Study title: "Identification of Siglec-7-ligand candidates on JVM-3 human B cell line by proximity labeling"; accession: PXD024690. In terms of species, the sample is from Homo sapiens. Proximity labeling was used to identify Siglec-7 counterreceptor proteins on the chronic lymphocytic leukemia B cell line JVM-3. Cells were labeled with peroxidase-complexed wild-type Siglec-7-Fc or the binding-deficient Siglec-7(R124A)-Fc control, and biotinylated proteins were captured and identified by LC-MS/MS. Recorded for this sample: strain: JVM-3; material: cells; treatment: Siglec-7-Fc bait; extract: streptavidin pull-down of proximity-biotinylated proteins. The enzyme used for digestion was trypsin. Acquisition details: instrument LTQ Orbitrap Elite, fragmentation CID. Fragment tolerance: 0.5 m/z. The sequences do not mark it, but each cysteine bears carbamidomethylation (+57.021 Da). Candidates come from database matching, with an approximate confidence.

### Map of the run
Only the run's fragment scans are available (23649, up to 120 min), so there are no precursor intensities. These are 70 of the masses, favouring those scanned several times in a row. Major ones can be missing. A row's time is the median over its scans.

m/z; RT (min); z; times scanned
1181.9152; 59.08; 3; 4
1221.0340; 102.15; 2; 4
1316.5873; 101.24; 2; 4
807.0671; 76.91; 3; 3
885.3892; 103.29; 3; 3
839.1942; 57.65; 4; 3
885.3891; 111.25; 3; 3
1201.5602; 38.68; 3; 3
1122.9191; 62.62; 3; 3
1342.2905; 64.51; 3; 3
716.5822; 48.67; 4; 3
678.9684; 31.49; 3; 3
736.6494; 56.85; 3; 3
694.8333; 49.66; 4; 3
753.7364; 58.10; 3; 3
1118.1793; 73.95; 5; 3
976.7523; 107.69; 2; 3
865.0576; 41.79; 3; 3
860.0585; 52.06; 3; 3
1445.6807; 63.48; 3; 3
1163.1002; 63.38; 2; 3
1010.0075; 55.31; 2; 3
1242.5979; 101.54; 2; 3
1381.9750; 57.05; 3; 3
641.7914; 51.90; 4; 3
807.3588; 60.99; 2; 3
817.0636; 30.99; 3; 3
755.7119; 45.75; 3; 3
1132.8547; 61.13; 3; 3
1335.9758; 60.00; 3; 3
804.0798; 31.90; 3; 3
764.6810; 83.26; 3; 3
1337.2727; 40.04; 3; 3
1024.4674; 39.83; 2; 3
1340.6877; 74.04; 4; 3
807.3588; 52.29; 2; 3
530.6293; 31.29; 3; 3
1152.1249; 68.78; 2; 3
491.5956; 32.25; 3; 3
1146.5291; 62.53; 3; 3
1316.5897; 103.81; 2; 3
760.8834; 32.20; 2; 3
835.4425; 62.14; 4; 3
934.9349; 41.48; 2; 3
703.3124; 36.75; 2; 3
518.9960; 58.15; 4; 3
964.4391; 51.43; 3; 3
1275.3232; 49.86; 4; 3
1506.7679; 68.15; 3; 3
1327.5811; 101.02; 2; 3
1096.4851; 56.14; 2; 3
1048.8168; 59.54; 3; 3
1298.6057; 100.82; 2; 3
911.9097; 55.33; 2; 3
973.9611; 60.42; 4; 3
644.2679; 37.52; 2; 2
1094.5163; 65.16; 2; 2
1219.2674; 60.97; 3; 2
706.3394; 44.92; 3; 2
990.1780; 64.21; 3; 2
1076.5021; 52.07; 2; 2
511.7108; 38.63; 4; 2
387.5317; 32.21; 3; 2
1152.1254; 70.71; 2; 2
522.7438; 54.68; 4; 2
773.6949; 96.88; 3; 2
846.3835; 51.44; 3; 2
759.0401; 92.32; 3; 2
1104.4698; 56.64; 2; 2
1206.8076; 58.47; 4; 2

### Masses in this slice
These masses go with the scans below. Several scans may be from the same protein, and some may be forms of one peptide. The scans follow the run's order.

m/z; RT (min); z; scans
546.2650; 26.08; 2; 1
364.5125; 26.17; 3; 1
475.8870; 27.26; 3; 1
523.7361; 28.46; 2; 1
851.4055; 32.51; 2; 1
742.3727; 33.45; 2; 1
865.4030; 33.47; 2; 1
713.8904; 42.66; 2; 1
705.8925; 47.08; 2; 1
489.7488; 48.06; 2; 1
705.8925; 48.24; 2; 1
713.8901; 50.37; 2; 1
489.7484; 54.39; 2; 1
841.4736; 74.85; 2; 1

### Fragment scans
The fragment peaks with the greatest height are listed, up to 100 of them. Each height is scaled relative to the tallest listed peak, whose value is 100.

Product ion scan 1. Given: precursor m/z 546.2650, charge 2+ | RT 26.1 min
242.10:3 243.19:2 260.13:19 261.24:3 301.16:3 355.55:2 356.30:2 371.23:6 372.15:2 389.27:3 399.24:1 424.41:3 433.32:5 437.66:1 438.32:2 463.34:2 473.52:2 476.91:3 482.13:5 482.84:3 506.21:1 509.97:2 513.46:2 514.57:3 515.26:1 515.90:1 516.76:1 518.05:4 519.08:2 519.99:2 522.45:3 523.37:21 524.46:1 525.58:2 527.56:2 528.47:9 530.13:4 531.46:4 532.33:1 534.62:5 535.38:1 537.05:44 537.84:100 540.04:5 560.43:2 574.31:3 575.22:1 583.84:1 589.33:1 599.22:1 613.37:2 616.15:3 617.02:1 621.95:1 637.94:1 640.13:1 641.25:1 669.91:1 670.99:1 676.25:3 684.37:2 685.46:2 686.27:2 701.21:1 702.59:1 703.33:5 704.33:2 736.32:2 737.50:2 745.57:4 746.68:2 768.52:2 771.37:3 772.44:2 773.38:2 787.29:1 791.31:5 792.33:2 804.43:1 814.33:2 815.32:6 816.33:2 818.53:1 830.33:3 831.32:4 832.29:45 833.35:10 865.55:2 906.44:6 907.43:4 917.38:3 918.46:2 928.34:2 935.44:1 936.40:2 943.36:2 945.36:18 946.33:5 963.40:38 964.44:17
Top candidate: KGDS(+27.99)SAEELK
Estimated probability: 55%
Other candidates: KGDSS(+27.99)AEELK [30%]
The peaks do not settle the modification site.
Matched peaks (top candidate): 242.10 -> y2-H2O, 260.13 -> y2, 301.16 -> b3, 371.23 -> y3-H2O, 389.27 -> y3, 482.13 -> y9++, 537.05 -> parent-H2O++, 574.31 -> b6, 575.22 -> b6 M+1, 676.25 -> y6, 703.33 -> b7, 704.33 -> b7 M+1, 773.38 -> y7-H2O, 791.31 -> y7, 792.33 -> y7 M+1, 814.33 -> b8-H2O, 815.32 -> b8-NH3, 816.33 -> b8-NH3 M+1, 832.29 -> b8, 833.35 -> b8 M+1, 906.44 -> y8, 907.43 -> y8 M+1, 917.38 -> a9, 928.34 -> b9-NH3, 945.36 -> b9, 963.40 -> y9, 964.44 -> y9 M+1

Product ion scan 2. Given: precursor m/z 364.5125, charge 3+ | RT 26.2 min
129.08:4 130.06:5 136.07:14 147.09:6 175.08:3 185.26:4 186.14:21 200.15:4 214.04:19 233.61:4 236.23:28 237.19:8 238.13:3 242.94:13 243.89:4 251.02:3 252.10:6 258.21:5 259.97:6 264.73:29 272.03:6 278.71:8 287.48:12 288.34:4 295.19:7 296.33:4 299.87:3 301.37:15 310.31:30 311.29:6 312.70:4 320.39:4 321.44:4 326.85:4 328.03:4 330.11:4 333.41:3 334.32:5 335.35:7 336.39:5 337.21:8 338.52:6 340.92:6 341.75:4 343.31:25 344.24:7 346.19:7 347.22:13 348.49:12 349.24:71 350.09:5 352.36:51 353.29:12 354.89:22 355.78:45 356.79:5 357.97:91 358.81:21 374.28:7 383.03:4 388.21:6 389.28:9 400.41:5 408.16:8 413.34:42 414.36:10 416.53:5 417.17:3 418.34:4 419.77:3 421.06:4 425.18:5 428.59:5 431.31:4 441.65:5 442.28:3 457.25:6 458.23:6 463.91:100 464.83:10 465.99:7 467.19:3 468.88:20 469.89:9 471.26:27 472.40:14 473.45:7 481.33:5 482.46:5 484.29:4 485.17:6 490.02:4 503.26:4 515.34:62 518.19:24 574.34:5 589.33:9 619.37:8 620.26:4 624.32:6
Top candidate: KGDSS(+27.99)AEELK
Estimated probability: 45%
Other candidates: KGDS(+27.99)SAEELK [30%]; (+27.99)-KGDSSAEELK [10%]
The peaks do not settle the modification site.
Matched peaks (top candidate): 147.09 -> y1, 186.14 -> b2, 343.31 -> b7-H2O++, 352.36 -> b7++, 388.21 -> b4, 389.28 -> y3, 503.26 -> b5, 518.19 -> y4, 574.34 -> b6, 589.33 -> y5

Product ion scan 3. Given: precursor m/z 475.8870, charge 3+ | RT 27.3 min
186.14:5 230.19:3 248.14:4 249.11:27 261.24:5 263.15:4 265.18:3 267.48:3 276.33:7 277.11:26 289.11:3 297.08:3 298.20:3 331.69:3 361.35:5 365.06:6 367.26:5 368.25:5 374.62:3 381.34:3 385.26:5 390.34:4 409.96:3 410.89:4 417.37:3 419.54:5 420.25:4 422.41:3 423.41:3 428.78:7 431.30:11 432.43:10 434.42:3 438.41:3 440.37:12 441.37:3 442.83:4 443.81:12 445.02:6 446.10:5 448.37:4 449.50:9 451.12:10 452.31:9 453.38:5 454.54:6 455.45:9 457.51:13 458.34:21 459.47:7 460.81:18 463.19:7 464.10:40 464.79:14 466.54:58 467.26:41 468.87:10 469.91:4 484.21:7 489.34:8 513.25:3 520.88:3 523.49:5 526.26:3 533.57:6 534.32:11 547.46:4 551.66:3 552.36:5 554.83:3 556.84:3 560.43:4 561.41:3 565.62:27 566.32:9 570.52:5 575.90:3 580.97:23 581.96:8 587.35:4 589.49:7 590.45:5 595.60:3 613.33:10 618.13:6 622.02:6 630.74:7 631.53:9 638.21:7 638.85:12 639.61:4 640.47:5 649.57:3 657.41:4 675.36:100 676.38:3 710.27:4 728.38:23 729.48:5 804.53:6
Top candidate: (+27.99)-HMATTQDEVHTK
Estimated probability: 90%
Matched peaks: 248.14 -> y2, 297.08 -> b2, 385.26 -> y3, 451.12 -> b4-H2O, 467.26 -> y4-NH3, 484.21 -> y4, 565.62 -> y10++, 580.97 -> b10-H2O++, 613.33 -> y5, 728.38 -> y6, 729.48 -> y6 M+1

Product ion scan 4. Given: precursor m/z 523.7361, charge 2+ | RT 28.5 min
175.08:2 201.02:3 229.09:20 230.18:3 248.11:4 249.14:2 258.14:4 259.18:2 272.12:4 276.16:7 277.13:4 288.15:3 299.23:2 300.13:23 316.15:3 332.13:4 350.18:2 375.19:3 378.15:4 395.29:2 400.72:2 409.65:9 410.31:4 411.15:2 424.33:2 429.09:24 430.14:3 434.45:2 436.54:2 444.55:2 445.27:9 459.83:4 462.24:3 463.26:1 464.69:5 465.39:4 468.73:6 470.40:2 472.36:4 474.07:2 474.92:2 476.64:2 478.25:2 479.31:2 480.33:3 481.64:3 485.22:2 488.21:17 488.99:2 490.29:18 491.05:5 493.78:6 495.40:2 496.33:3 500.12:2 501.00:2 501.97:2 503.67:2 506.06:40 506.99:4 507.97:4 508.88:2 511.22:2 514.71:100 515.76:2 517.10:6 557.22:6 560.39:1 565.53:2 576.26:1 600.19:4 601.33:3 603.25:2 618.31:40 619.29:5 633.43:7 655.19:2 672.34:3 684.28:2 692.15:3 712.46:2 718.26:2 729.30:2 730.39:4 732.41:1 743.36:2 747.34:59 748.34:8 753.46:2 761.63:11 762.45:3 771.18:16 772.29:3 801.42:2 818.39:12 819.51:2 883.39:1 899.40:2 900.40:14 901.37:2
Top candidate: (+27.99)-EAAEQDVEK
Estimated probability: 90%
Matched peaks: 201.02 -> a2, 229.09 -> b2, 258.14 -> y2-H2O, 272.12 -> a3, 276.16 -> y2, 300.13 -> b3, 375.19 -> y3, 409.65 -> y7++, 429.09 -> b4, 430.14 -> b4 M+1, 445.27 -> y8++, 490.29 -> y4, 514.71 -> parent-H2O++, 557.22 -> b5, 618.31 -> y5, 619.29 -> y5 M+1, 672.34 -> b6, 729.30 -> y6-H2O, 747.34 -> y6, 748.34 -> y6 M+1, 771.18 -> b7, 772.29 -> b7 M+1, 818.39 -> y7, 819.51 -> y7 M+1, 900.40 -> b8, 901.37 -> b8 M+1

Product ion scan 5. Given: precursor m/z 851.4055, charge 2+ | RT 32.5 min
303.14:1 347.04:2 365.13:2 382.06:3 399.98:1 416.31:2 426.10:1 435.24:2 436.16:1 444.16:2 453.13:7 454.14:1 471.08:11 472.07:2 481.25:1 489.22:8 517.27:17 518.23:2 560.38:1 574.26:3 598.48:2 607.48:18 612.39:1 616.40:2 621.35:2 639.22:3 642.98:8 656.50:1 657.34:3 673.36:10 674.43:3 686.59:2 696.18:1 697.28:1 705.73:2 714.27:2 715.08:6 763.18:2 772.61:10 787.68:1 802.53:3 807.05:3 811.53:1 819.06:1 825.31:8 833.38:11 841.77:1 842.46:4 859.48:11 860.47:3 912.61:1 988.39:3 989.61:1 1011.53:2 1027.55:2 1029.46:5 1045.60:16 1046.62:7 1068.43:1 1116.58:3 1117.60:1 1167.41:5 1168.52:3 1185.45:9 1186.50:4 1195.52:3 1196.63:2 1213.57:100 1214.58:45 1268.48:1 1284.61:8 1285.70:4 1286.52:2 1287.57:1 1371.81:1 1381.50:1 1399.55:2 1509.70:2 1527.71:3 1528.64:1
Top candidate: SADGSAPAGEGEGVTLQR
Estimated probability: 99%
Matched peaks: 416.31 -> y3, 471.08 -> b6-H2O, 472.07 -> b6-H2O M+1, 489.22 -> b6, 517.27 -> y4, 518.23 -> y4 M+1, 607.48 -> y12++, 616.40 -> y5, 639.22 -> b8-H2O, 642.98 -> y13++, 657.34 -> b8, 673.36 -> y6, 674.43 -> y6 M+1, 714.27 -> b9, 772.61 -> y16++, 802.53 -> y7, 825.31 -> b10-H2O, 859.48 -> y8, 860.47 -> y8 M+1, 988.39 -> y9, 1027.55 -> y10-H2O, 1029.46 -> b12, 1045.60 -> y10, 1046.62 -> y10 M+1, 1116.58 -> y11, 1117.60 -> y11 M+1, 1167.41 -> b14-H2O, 1168.52 -> b14-H2O M+1, 1185.45 -> b14, 1186.50 -> b14 M+1, 1195.52 -> y12-H2O, 1213.57 -> y12, 1214.58 -> y12 M+1, 1284.61 -> y13, 1285.70 -> y13 M+1, 1286.52 -> b15, 1287.57 -> b15 M+1, 1527.71 -> b17, 1528.64 -> b17 M+1

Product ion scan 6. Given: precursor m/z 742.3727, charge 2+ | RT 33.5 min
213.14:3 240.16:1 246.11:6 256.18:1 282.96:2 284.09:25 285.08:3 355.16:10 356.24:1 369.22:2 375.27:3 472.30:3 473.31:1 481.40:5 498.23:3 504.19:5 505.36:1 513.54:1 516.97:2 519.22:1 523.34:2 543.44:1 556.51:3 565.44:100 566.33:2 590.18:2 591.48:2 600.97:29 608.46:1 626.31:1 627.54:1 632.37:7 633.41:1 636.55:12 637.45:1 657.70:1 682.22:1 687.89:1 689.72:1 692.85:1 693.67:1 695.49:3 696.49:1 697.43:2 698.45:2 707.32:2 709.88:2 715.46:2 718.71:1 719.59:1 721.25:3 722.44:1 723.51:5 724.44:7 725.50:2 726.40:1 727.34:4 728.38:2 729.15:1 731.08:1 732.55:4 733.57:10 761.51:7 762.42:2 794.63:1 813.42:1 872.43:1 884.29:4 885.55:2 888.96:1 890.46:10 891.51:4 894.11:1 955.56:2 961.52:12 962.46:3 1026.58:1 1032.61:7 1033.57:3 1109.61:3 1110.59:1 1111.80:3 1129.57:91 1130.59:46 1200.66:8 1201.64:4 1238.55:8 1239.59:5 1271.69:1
Top candidate: (+27.99)-ALAAPAAEEKEEAR
Estimated probability: 90%
Matched peaks: 213.14 -> b2, 246.11 -> y2, 284.09 -> b3, 355.16 -> b4, 356.24 -> b4 M+1, 375.27 -> y3, 481.40 -> y8++, 504.19 -> y4, 516.97 -> y9++, 565.44 -> y10++, 600.97 -> y11++, 632.37 -> y5, 633.41 -> y5 M+1, 636.55 -> y12++, 695.49 -> a8, 723.51 -> b8, 733.57 -> parent-H2O++, 761.51 -> y6, 762.42 -> y6 M+1, 890.46 -> y7, 891.51 -> y7 M+1, 961.52 -> y8, 1032.61 -> y9, 1033.57 -> y9 M+1, 1109.61 -> b11, 1110.59 -> b11 M+1, 1129.57 -> y10, 1130.59 -> y10 M+1, 1200.66 -> y11, 1201.64 -> y11 M+1, 1238.55 -> b12, 1239.59 -> b12 M+1

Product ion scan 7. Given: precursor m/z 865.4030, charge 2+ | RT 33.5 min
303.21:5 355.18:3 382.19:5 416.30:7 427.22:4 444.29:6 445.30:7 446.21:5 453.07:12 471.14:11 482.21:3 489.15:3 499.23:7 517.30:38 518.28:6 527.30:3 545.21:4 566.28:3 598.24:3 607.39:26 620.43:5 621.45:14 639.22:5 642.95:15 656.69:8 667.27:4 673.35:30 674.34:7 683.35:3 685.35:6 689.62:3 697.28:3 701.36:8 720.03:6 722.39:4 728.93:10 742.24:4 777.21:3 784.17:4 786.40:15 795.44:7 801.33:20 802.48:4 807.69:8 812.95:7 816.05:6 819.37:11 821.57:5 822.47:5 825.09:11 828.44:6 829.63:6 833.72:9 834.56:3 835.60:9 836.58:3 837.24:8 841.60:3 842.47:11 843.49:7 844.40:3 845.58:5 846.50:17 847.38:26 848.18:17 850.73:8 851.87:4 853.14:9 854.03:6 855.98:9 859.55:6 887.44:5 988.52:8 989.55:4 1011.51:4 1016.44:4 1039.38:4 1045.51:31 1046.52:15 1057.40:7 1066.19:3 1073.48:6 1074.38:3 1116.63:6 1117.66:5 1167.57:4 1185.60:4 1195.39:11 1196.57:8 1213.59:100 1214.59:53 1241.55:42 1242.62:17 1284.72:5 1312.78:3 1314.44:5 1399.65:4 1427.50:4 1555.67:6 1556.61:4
Top candidate: SADGS(+27.99)APAGEGEGVTLQR
Estimated probability: 40%
Matched peaks: 416.30 -> y3, 489.15 -> a6, 517.30 -> y4, 518.28 -> y4 M+1, 607.39 -> y12++, 642.95 -> y13++, 667.27 -> b8-H2O, 673.35 -> y6, 674.34 -> y6 M+1, 685.35 -> b8, 728.93 -> y15++, 742.24 -> b9, 786.40 -> y16++, 802.48 -> y7, 842.47 -> y8-NH3, 843.49 -> y8-NH3 M+1, 859.55 -> y8, 988.52 -> y9, 989.55 -> y9 M+1, 1039.38 -> b12-H2O, 1045.51 -> y10, 1046.52 -> y10 M+1, 1057.40 -> b12, 1116.63 -> y11, 1117.66 -> y11 M+1, 1195.39 -> b14-H2O, 1213.59 -> y12, 1214.59 -> y12 M+1, 1284.72 -> y13, 1314.44 -> b15, 1555.67 -> b17, 1556.61 -> b17 M+1

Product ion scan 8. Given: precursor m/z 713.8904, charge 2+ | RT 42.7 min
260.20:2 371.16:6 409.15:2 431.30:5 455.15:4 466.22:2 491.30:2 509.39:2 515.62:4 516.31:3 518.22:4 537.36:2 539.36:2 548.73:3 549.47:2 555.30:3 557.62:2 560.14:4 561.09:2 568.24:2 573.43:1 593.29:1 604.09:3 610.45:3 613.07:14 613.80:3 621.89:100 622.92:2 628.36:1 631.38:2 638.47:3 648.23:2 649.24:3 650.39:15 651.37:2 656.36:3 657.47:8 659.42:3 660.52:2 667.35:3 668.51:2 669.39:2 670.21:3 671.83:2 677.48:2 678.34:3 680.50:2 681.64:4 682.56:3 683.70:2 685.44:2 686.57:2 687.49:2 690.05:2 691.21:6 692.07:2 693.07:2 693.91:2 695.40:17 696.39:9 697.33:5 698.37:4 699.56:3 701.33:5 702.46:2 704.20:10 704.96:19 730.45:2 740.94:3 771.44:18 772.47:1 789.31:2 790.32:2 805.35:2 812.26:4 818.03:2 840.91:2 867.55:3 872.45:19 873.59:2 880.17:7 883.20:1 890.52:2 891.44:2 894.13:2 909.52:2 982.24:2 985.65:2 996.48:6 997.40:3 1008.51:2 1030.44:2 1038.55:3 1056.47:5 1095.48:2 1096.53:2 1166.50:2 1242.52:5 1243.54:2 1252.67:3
Top candidate: LAT(+27.99)QLTGPVM(+15.99)PVR
Estimated probability: 85%
Matched peaks: 371.16 -> y3, 518.22 -> y4, 537.36 -> b5-H2O, 555.30 -> b5, 613.07 -> y11-H2O++, 621.89 -> y11++, 656.36 -> b6, 695.40 -> b7-H2O, 696.39 -> b7-H2O M+1, 704.96 -> parent-H2O++, 771.44 -> y7, 772.47 -> y7 M+1, 872.45 -> y8, 873.59 -> y8 M+1, 985.65 -> y9, 1038.55 -> b10-H2O, 1056.47 -> b10, 1096.53 -> y10-NH3, 1242.52 -> y11, 1243.54 -> y11 M+1, 1252.67 -> b12

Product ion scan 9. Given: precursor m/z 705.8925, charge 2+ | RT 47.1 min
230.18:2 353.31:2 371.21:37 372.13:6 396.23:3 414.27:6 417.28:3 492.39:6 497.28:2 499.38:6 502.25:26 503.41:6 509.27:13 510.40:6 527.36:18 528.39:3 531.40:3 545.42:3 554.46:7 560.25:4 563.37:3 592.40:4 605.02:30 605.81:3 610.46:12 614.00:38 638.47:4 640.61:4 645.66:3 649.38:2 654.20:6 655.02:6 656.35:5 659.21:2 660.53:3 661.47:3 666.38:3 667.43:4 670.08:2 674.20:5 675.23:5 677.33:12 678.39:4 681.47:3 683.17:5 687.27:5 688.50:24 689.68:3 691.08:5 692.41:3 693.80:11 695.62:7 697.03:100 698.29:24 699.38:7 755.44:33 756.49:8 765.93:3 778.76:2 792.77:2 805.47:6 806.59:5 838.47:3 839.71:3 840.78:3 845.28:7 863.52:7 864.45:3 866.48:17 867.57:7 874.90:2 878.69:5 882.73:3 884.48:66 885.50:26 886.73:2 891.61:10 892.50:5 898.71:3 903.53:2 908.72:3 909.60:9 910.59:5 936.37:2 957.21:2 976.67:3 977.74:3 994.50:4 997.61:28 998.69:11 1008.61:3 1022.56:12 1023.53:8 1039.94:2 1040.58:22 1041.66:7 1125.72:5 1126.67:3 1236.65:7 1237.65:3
Compared with scan 8, the neutral mass is about 16.00 Da lighter. Shared peaks include that scan's b6 and y3. Moved by the same mass, divided by the ion's charge: that scan's b10 to 1040.58, b12 to 1236.65, y4 to 502.25, y7 to 755.44, y11++ to 614.00.
Top candidate: LATQLT(+27.99)GPVMPVR
Estimated probability: 90%
Matched peaks: 371.21 -> y3, 372.13 -> y3 M+1, 396.23 -> b4-H2O, 414.27 -> b4, 502.25 -> y4, 503.41 -> y4 M+1, 509.27 -> b5-H2O, 527.36 -> b5, 528.39 -> b5 M+1, 605.02 -> y11-H2O++, 614.00 -> y11++, 656.35 -> b6, 697.03 -> parent-H2O++, 698.29 -> y6, 699.38 -> y6 M+1, 755.44 -> y7, 756.49 -> y7 M+1, 866.48 -> y8-H2O, 867.57 -> y8-H2O M+1, 884.48 -> y8, 885.50 -> y8 M+1, 891.61 -> b9-H2O, 909.60 -> b9, 910.59 -> b9 M+1, 997.61 -> y9, 998.69 -> y9 M+1, 1022.56 -> b10-H2O, 1040.58 -> b10, 1041.66 -> b10 M+1, 1125.72 -> y10, 1126.67 -> y10 M+1, 1236.65 -> b12, 1237.65 -> b12 M+1

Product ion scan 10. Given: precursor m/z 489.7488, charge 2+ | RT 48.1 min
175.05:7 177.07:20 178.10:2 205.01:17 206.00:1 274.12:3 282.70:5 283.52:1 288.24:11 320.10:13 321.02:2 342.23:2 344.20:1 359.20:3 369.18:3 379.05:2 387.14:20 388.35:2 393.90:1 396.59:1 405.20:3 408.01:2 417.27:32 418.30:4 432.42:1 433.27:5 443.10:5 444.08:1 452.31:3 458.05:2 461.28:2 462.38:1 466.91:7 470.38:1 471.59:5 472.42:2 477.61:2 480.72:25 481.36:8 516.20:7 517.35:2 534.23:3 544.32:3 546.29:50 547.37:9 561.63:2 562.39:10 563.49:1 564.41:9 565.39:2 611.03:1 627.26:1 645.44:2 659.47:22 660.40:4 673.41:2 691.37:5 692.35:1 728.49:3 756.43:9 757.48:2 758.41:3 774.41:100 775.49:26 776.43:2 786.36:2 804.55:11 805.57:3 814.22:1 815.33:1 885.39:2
Top candidate: GFS(+27.99)LEELR
Estimated probability: 90%
Matched peaks: 175.05 -> y1, 177.07 -> a2, 205.01 -> b2, 288.24 -> y2, 320.10 -> b3, 405.20 -> a4, 417.27 -> y3, 418.30 -> y3 M+1, 433.27 -> b4, 480.72 -> parent-H2O++, 544.32 -> b5-H2O, 546.29 -> y4, 547.37 -> y4 M+1, 562.39 -> b5, 563.49 -> b5 M+1, 659.47 -> y5, 660.40 -> y5 M+1, 691.37 -> b6, 692.35 -> b6 M+1, 756.43 -> y6-H2O, 774.41 -> y6, 775.49 -> y6 M+1, 786.36 -> b7-H2O, 804.55 -> b7, 805.57 -> b7 M+1

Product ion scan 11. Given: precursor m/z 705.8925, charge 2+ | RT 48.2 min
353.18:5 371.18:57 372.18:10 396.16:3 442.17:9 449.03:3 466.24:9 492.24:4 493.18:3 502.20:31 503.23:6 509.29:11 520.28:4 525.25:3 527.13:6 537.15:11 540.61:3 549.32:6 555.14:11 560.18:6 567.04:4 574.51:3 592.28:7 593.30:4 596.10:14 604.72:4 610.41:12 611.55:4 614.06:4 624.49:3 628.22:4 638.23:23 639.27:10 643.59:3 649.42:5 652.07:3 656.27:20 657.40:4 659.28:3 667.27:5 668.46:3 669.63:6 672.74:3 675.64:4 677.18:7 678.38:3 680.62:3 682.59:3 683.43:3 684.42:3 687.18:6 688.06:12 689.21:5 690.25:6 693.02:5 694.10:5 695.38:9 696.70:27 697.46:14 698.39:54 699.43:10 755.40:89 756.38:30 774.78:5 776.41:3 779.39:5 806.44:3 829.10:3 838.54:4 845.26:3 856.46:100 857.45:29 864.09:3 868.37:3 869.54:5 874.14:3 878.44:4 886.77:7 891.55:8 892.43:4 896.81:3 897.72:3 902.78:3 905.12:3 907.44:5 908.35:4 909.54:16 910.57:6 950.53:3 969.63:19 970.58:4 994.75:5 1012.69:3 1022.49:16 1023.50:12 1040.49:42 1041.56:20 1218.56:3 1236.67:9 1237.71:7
Same precursor as scan 9. A modification may sit on another residue here, which would move the fragments between the two sites. Recurring here: scan 9's b6, b9, b10, b12, y3, y4, y6 and y7.
Top candidate: (+27.99)-LATQLTGPVMPVR
Estimated probability: 55%
Other candidates: LAT(+27.99)QLTGPVMPVR [35%]
The peaks do not settle the modification site.
Matched peaks (top candidate): 353.18 -> y3-H2O, 371.18 -> y3, 372.18 -> y3 M+1, 442.17 -> b4, 502.20 -> y4, 503.23 -> y4 M+1, 537.15 -> b5-H2O, 555.14 -> b5, 638.23 -> b6-H2O, 656.27 -> b6, 657.40 -> b6 M+1, 695.38 -> b7-H2O, 696.70 -> parent-H2O++, 698.39 -> y6, 699.43 -> y6 M+1, 755.40 -> y7, 756.38 -> y7 M+1, 856.46 -> y8, 857.45 -> y8 M+1, 891.55 -> b9-H2O, 909.54 -> b9, 910.57 -> b9 M+1, 969.63 -> y9, 970.58 -> y9 M+1, 1022.49 -> b10-H2O, 1040.49 -> b10, 1041.56 -> b10 M+1, 1218.56 -> b12-H2O, 1236.67 -> b12, 1237.71 -> b12 M+1

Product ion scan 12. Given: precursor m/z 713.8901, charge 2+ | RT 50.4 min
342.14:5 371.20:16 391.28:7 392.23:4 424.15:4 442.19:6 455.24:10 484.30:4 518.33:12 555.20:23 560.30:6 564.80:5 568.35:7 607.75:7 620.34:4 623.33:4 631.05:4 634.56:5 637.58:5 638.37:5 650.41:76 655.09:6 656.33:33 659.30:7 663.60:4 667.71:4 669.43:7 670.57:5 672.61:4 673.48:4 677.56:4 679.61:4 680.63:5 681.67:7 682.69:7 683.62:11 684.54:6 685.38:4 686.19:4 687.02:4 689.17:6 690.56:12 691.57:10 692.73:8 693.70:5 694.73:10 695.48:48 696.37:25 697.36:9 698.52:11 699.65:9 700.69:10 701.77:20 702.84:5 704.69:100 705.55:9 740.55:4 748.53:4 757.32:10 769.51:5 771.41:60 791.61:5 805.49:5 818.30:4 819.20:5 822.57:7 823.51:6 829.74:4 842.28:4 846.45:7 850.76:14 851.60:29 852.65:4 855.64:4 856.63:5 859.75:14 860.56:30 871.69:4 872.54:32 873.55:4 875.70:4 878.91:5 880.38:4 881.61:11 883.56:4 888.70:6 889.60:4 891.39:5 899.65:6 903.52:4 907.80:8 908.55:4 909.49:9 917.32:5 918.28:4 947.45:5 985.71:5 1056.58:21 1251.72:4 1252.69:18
Same precursor as scan 8, but 8 min later. A modification may sit on another residue here, which would move the fragments between the two sites. Shared peaks include scan 8's b5, b6, b10, b12, y3, y4, y7 and y8.
Top candidate: (+27.99)-LATQLTGPVM(+15.99)PVR
Estimated probability: 90%
Matched peaks: 371.20 -> y3, 424.15 -> b4-H2O, 442.19 -> b4, 518.33 -> y4, 555.20 -> b5, 638.37 -> b6-H2O, 656.33 -> b6, 704.69 -> parent-H2O++, 771.41 -> y7, 872.54 -> y8, 873.55 -> y8 M+1, 909.49 -> b9, 1056.58 -> b10, 1252.69 -> b12

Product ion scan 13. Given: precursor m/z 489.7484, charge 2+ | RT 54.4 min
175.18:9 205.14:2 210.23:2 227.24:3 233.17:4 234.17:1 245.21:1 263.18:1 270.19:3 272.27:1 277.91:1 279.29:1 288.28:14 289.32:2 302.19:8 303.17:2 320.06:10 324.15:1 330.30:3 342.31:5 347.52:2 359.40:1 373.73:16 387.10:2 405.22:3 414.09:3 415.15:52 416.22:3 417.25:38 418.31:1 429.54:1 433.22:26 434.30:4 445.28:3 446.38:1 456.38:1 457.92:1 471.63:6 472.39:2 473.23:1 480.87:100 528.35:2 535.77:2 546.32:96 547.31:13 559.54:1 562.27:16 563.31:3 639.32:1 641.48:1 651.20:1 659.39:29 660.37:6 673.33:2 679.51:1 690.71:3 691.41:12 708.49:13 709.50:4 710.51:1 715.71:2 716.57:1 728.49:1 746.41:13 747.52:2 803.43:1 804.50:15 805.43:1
The same precursor as scan 10, but 6 min later. A modification may sit on another residue here, which would move the fragments between the two sites. Recurring here: scan 10's b5, b6, b7, y1, y2, y3, y4 and y5.
Top candidate: (+27.99)-GFSLEELR
Estimated probability: 90%
Matched peaks: 175.18 -> y1, 205.14 -> a2, 233.17 -> b2, 270.19 -> y2-H2O, 288.28 -> y2, 302.19 -> b3-H2O, 320.06 -> b3, 330.30 -> y5++, 373.73 -> y6++, 405.22 -> a4, 415.15 -> b4-H2O, 417.25 -> y3, 418.31 -> y3 M+1, 433.22 -> b4, 434.30 -> b4 M+1, 480.87 -> parent-H2O++, 546.32 -> y4, 547.31 -> y4 M+1, 562.27 -> b5, 563.31 -> b5 M+1, 659.39 -> y5, 660.37 -> y5 M+1, 673.33 -> b6-H2O, 691.41 -> b6, 746.41 -> y6, 747.52 -> y6 M+1, 804.50 -> b7, 805.43 -> b7 M+1

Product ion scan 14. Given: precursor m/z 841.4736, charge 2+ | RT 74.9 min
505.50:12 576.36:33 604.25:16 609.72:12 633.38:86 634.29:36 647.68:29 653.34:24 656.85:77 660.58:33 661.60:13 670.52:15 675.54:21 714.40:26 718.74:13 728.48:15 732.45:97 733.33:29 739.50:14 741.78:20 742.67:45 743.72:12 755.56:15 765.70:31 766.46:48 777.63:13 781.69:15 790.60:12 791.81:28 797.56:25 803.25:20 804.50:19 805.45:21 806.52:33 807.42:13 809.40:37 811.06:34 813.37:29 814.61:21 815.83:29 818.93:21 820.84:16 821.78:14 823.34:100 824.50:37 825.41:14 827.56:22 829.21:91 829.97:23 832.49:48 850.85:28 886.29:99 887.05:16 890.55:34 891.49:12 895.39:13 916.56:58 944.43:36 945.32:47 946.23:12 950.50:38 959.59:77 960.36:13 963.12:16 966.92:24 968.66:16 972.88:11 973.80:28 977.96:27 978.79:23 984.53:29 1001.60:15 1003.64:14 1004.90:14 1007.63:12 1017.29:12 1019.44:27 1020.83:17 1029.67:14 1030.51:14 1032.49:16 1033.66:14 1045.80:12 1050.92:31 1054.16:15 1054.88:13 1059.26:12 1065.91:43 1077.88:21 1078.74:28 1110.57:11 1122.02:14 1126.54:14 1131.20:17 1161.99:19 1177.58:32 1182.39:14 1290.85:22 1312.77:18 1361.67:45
Top candidate: (+27.99)-ILDPEGLALGAVIASSK
Estimated probability: 90%
Matched peaks: 604.25 -> y6, 653.34 -> b6, 656.85 -> y14++, 675.54 -> y7, 714.40 -> y8-H2O or y15++, 732.45 -> y8, 733.33 -> y8 M+1, 766.46 -> b7, 832.49 -> parent-H2O++, 916.56 -> y10, 950.50 -> b9, 1007.63 -> b10, 1029.67 -> y11, 1177.58 -> b12, 1312.77 -> y14, 1361.67 -> b14

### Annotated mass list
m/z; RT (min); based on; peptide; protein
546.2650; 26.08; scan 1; KGDS(+27.99)SAEELK (site uncertain); RPL13
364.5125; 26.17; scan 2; KGDSS(+27.99)AEELK (site uncertain); RPL13
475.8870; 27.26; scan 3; (+27.99)-HMATTQDEVHTK; LY75
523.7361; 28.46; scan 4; (+27.99)-EAAEQDVEK; RPL13
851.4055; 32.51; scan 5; SADGSAPAGEGEGVTLQR; SLC7A5
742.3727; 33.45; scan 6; (+27.99)-ALAAPAAEEKEEAR; SLC7A5
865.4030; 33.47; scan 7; SADGS(+27.99)APAGEGEGVTLQR (only a guess); SLC7A5, if the peptide is right
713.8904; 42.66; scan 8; LAT(+27.99)QLTGPVM(+15.99)PVR; RPL13
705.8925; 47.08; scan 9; LATQLT(+27.99)GPVMPVR; RPL13
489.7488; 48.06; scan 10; GFS(+27.99)LEELR; RPL13
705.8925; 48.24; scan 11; (+27.99)-LATQLTGPVMPVR (site uncertain); RPL13
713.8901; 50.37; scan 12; (+27.99)-LATQLTGPVM(+15.99)PVR; RPL13
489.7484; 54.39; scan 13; (+27.99)-GFSLEELR; RPL13
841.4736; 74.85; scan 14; (+27.99)-ILDPEGLALGAVIASSK; FTSJ3

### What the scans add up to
- Scans 1, 2, 4, 8, 9, 10, 11, 12 and 13: 4 peptides of Large ribosomal subunit protein eL13 (RPL13, P26373). These scans cover residues 75-82, 136-158 and 201-209 of its 211 residues.
- Scans 5 and 6: 2 peptides of Large neutral amino acids transporter small subunit 1 (SLC7A5, Q01650). These scans cover residues 10-23 and 31-48 of its 507 residues. Scan 7 may belong here too.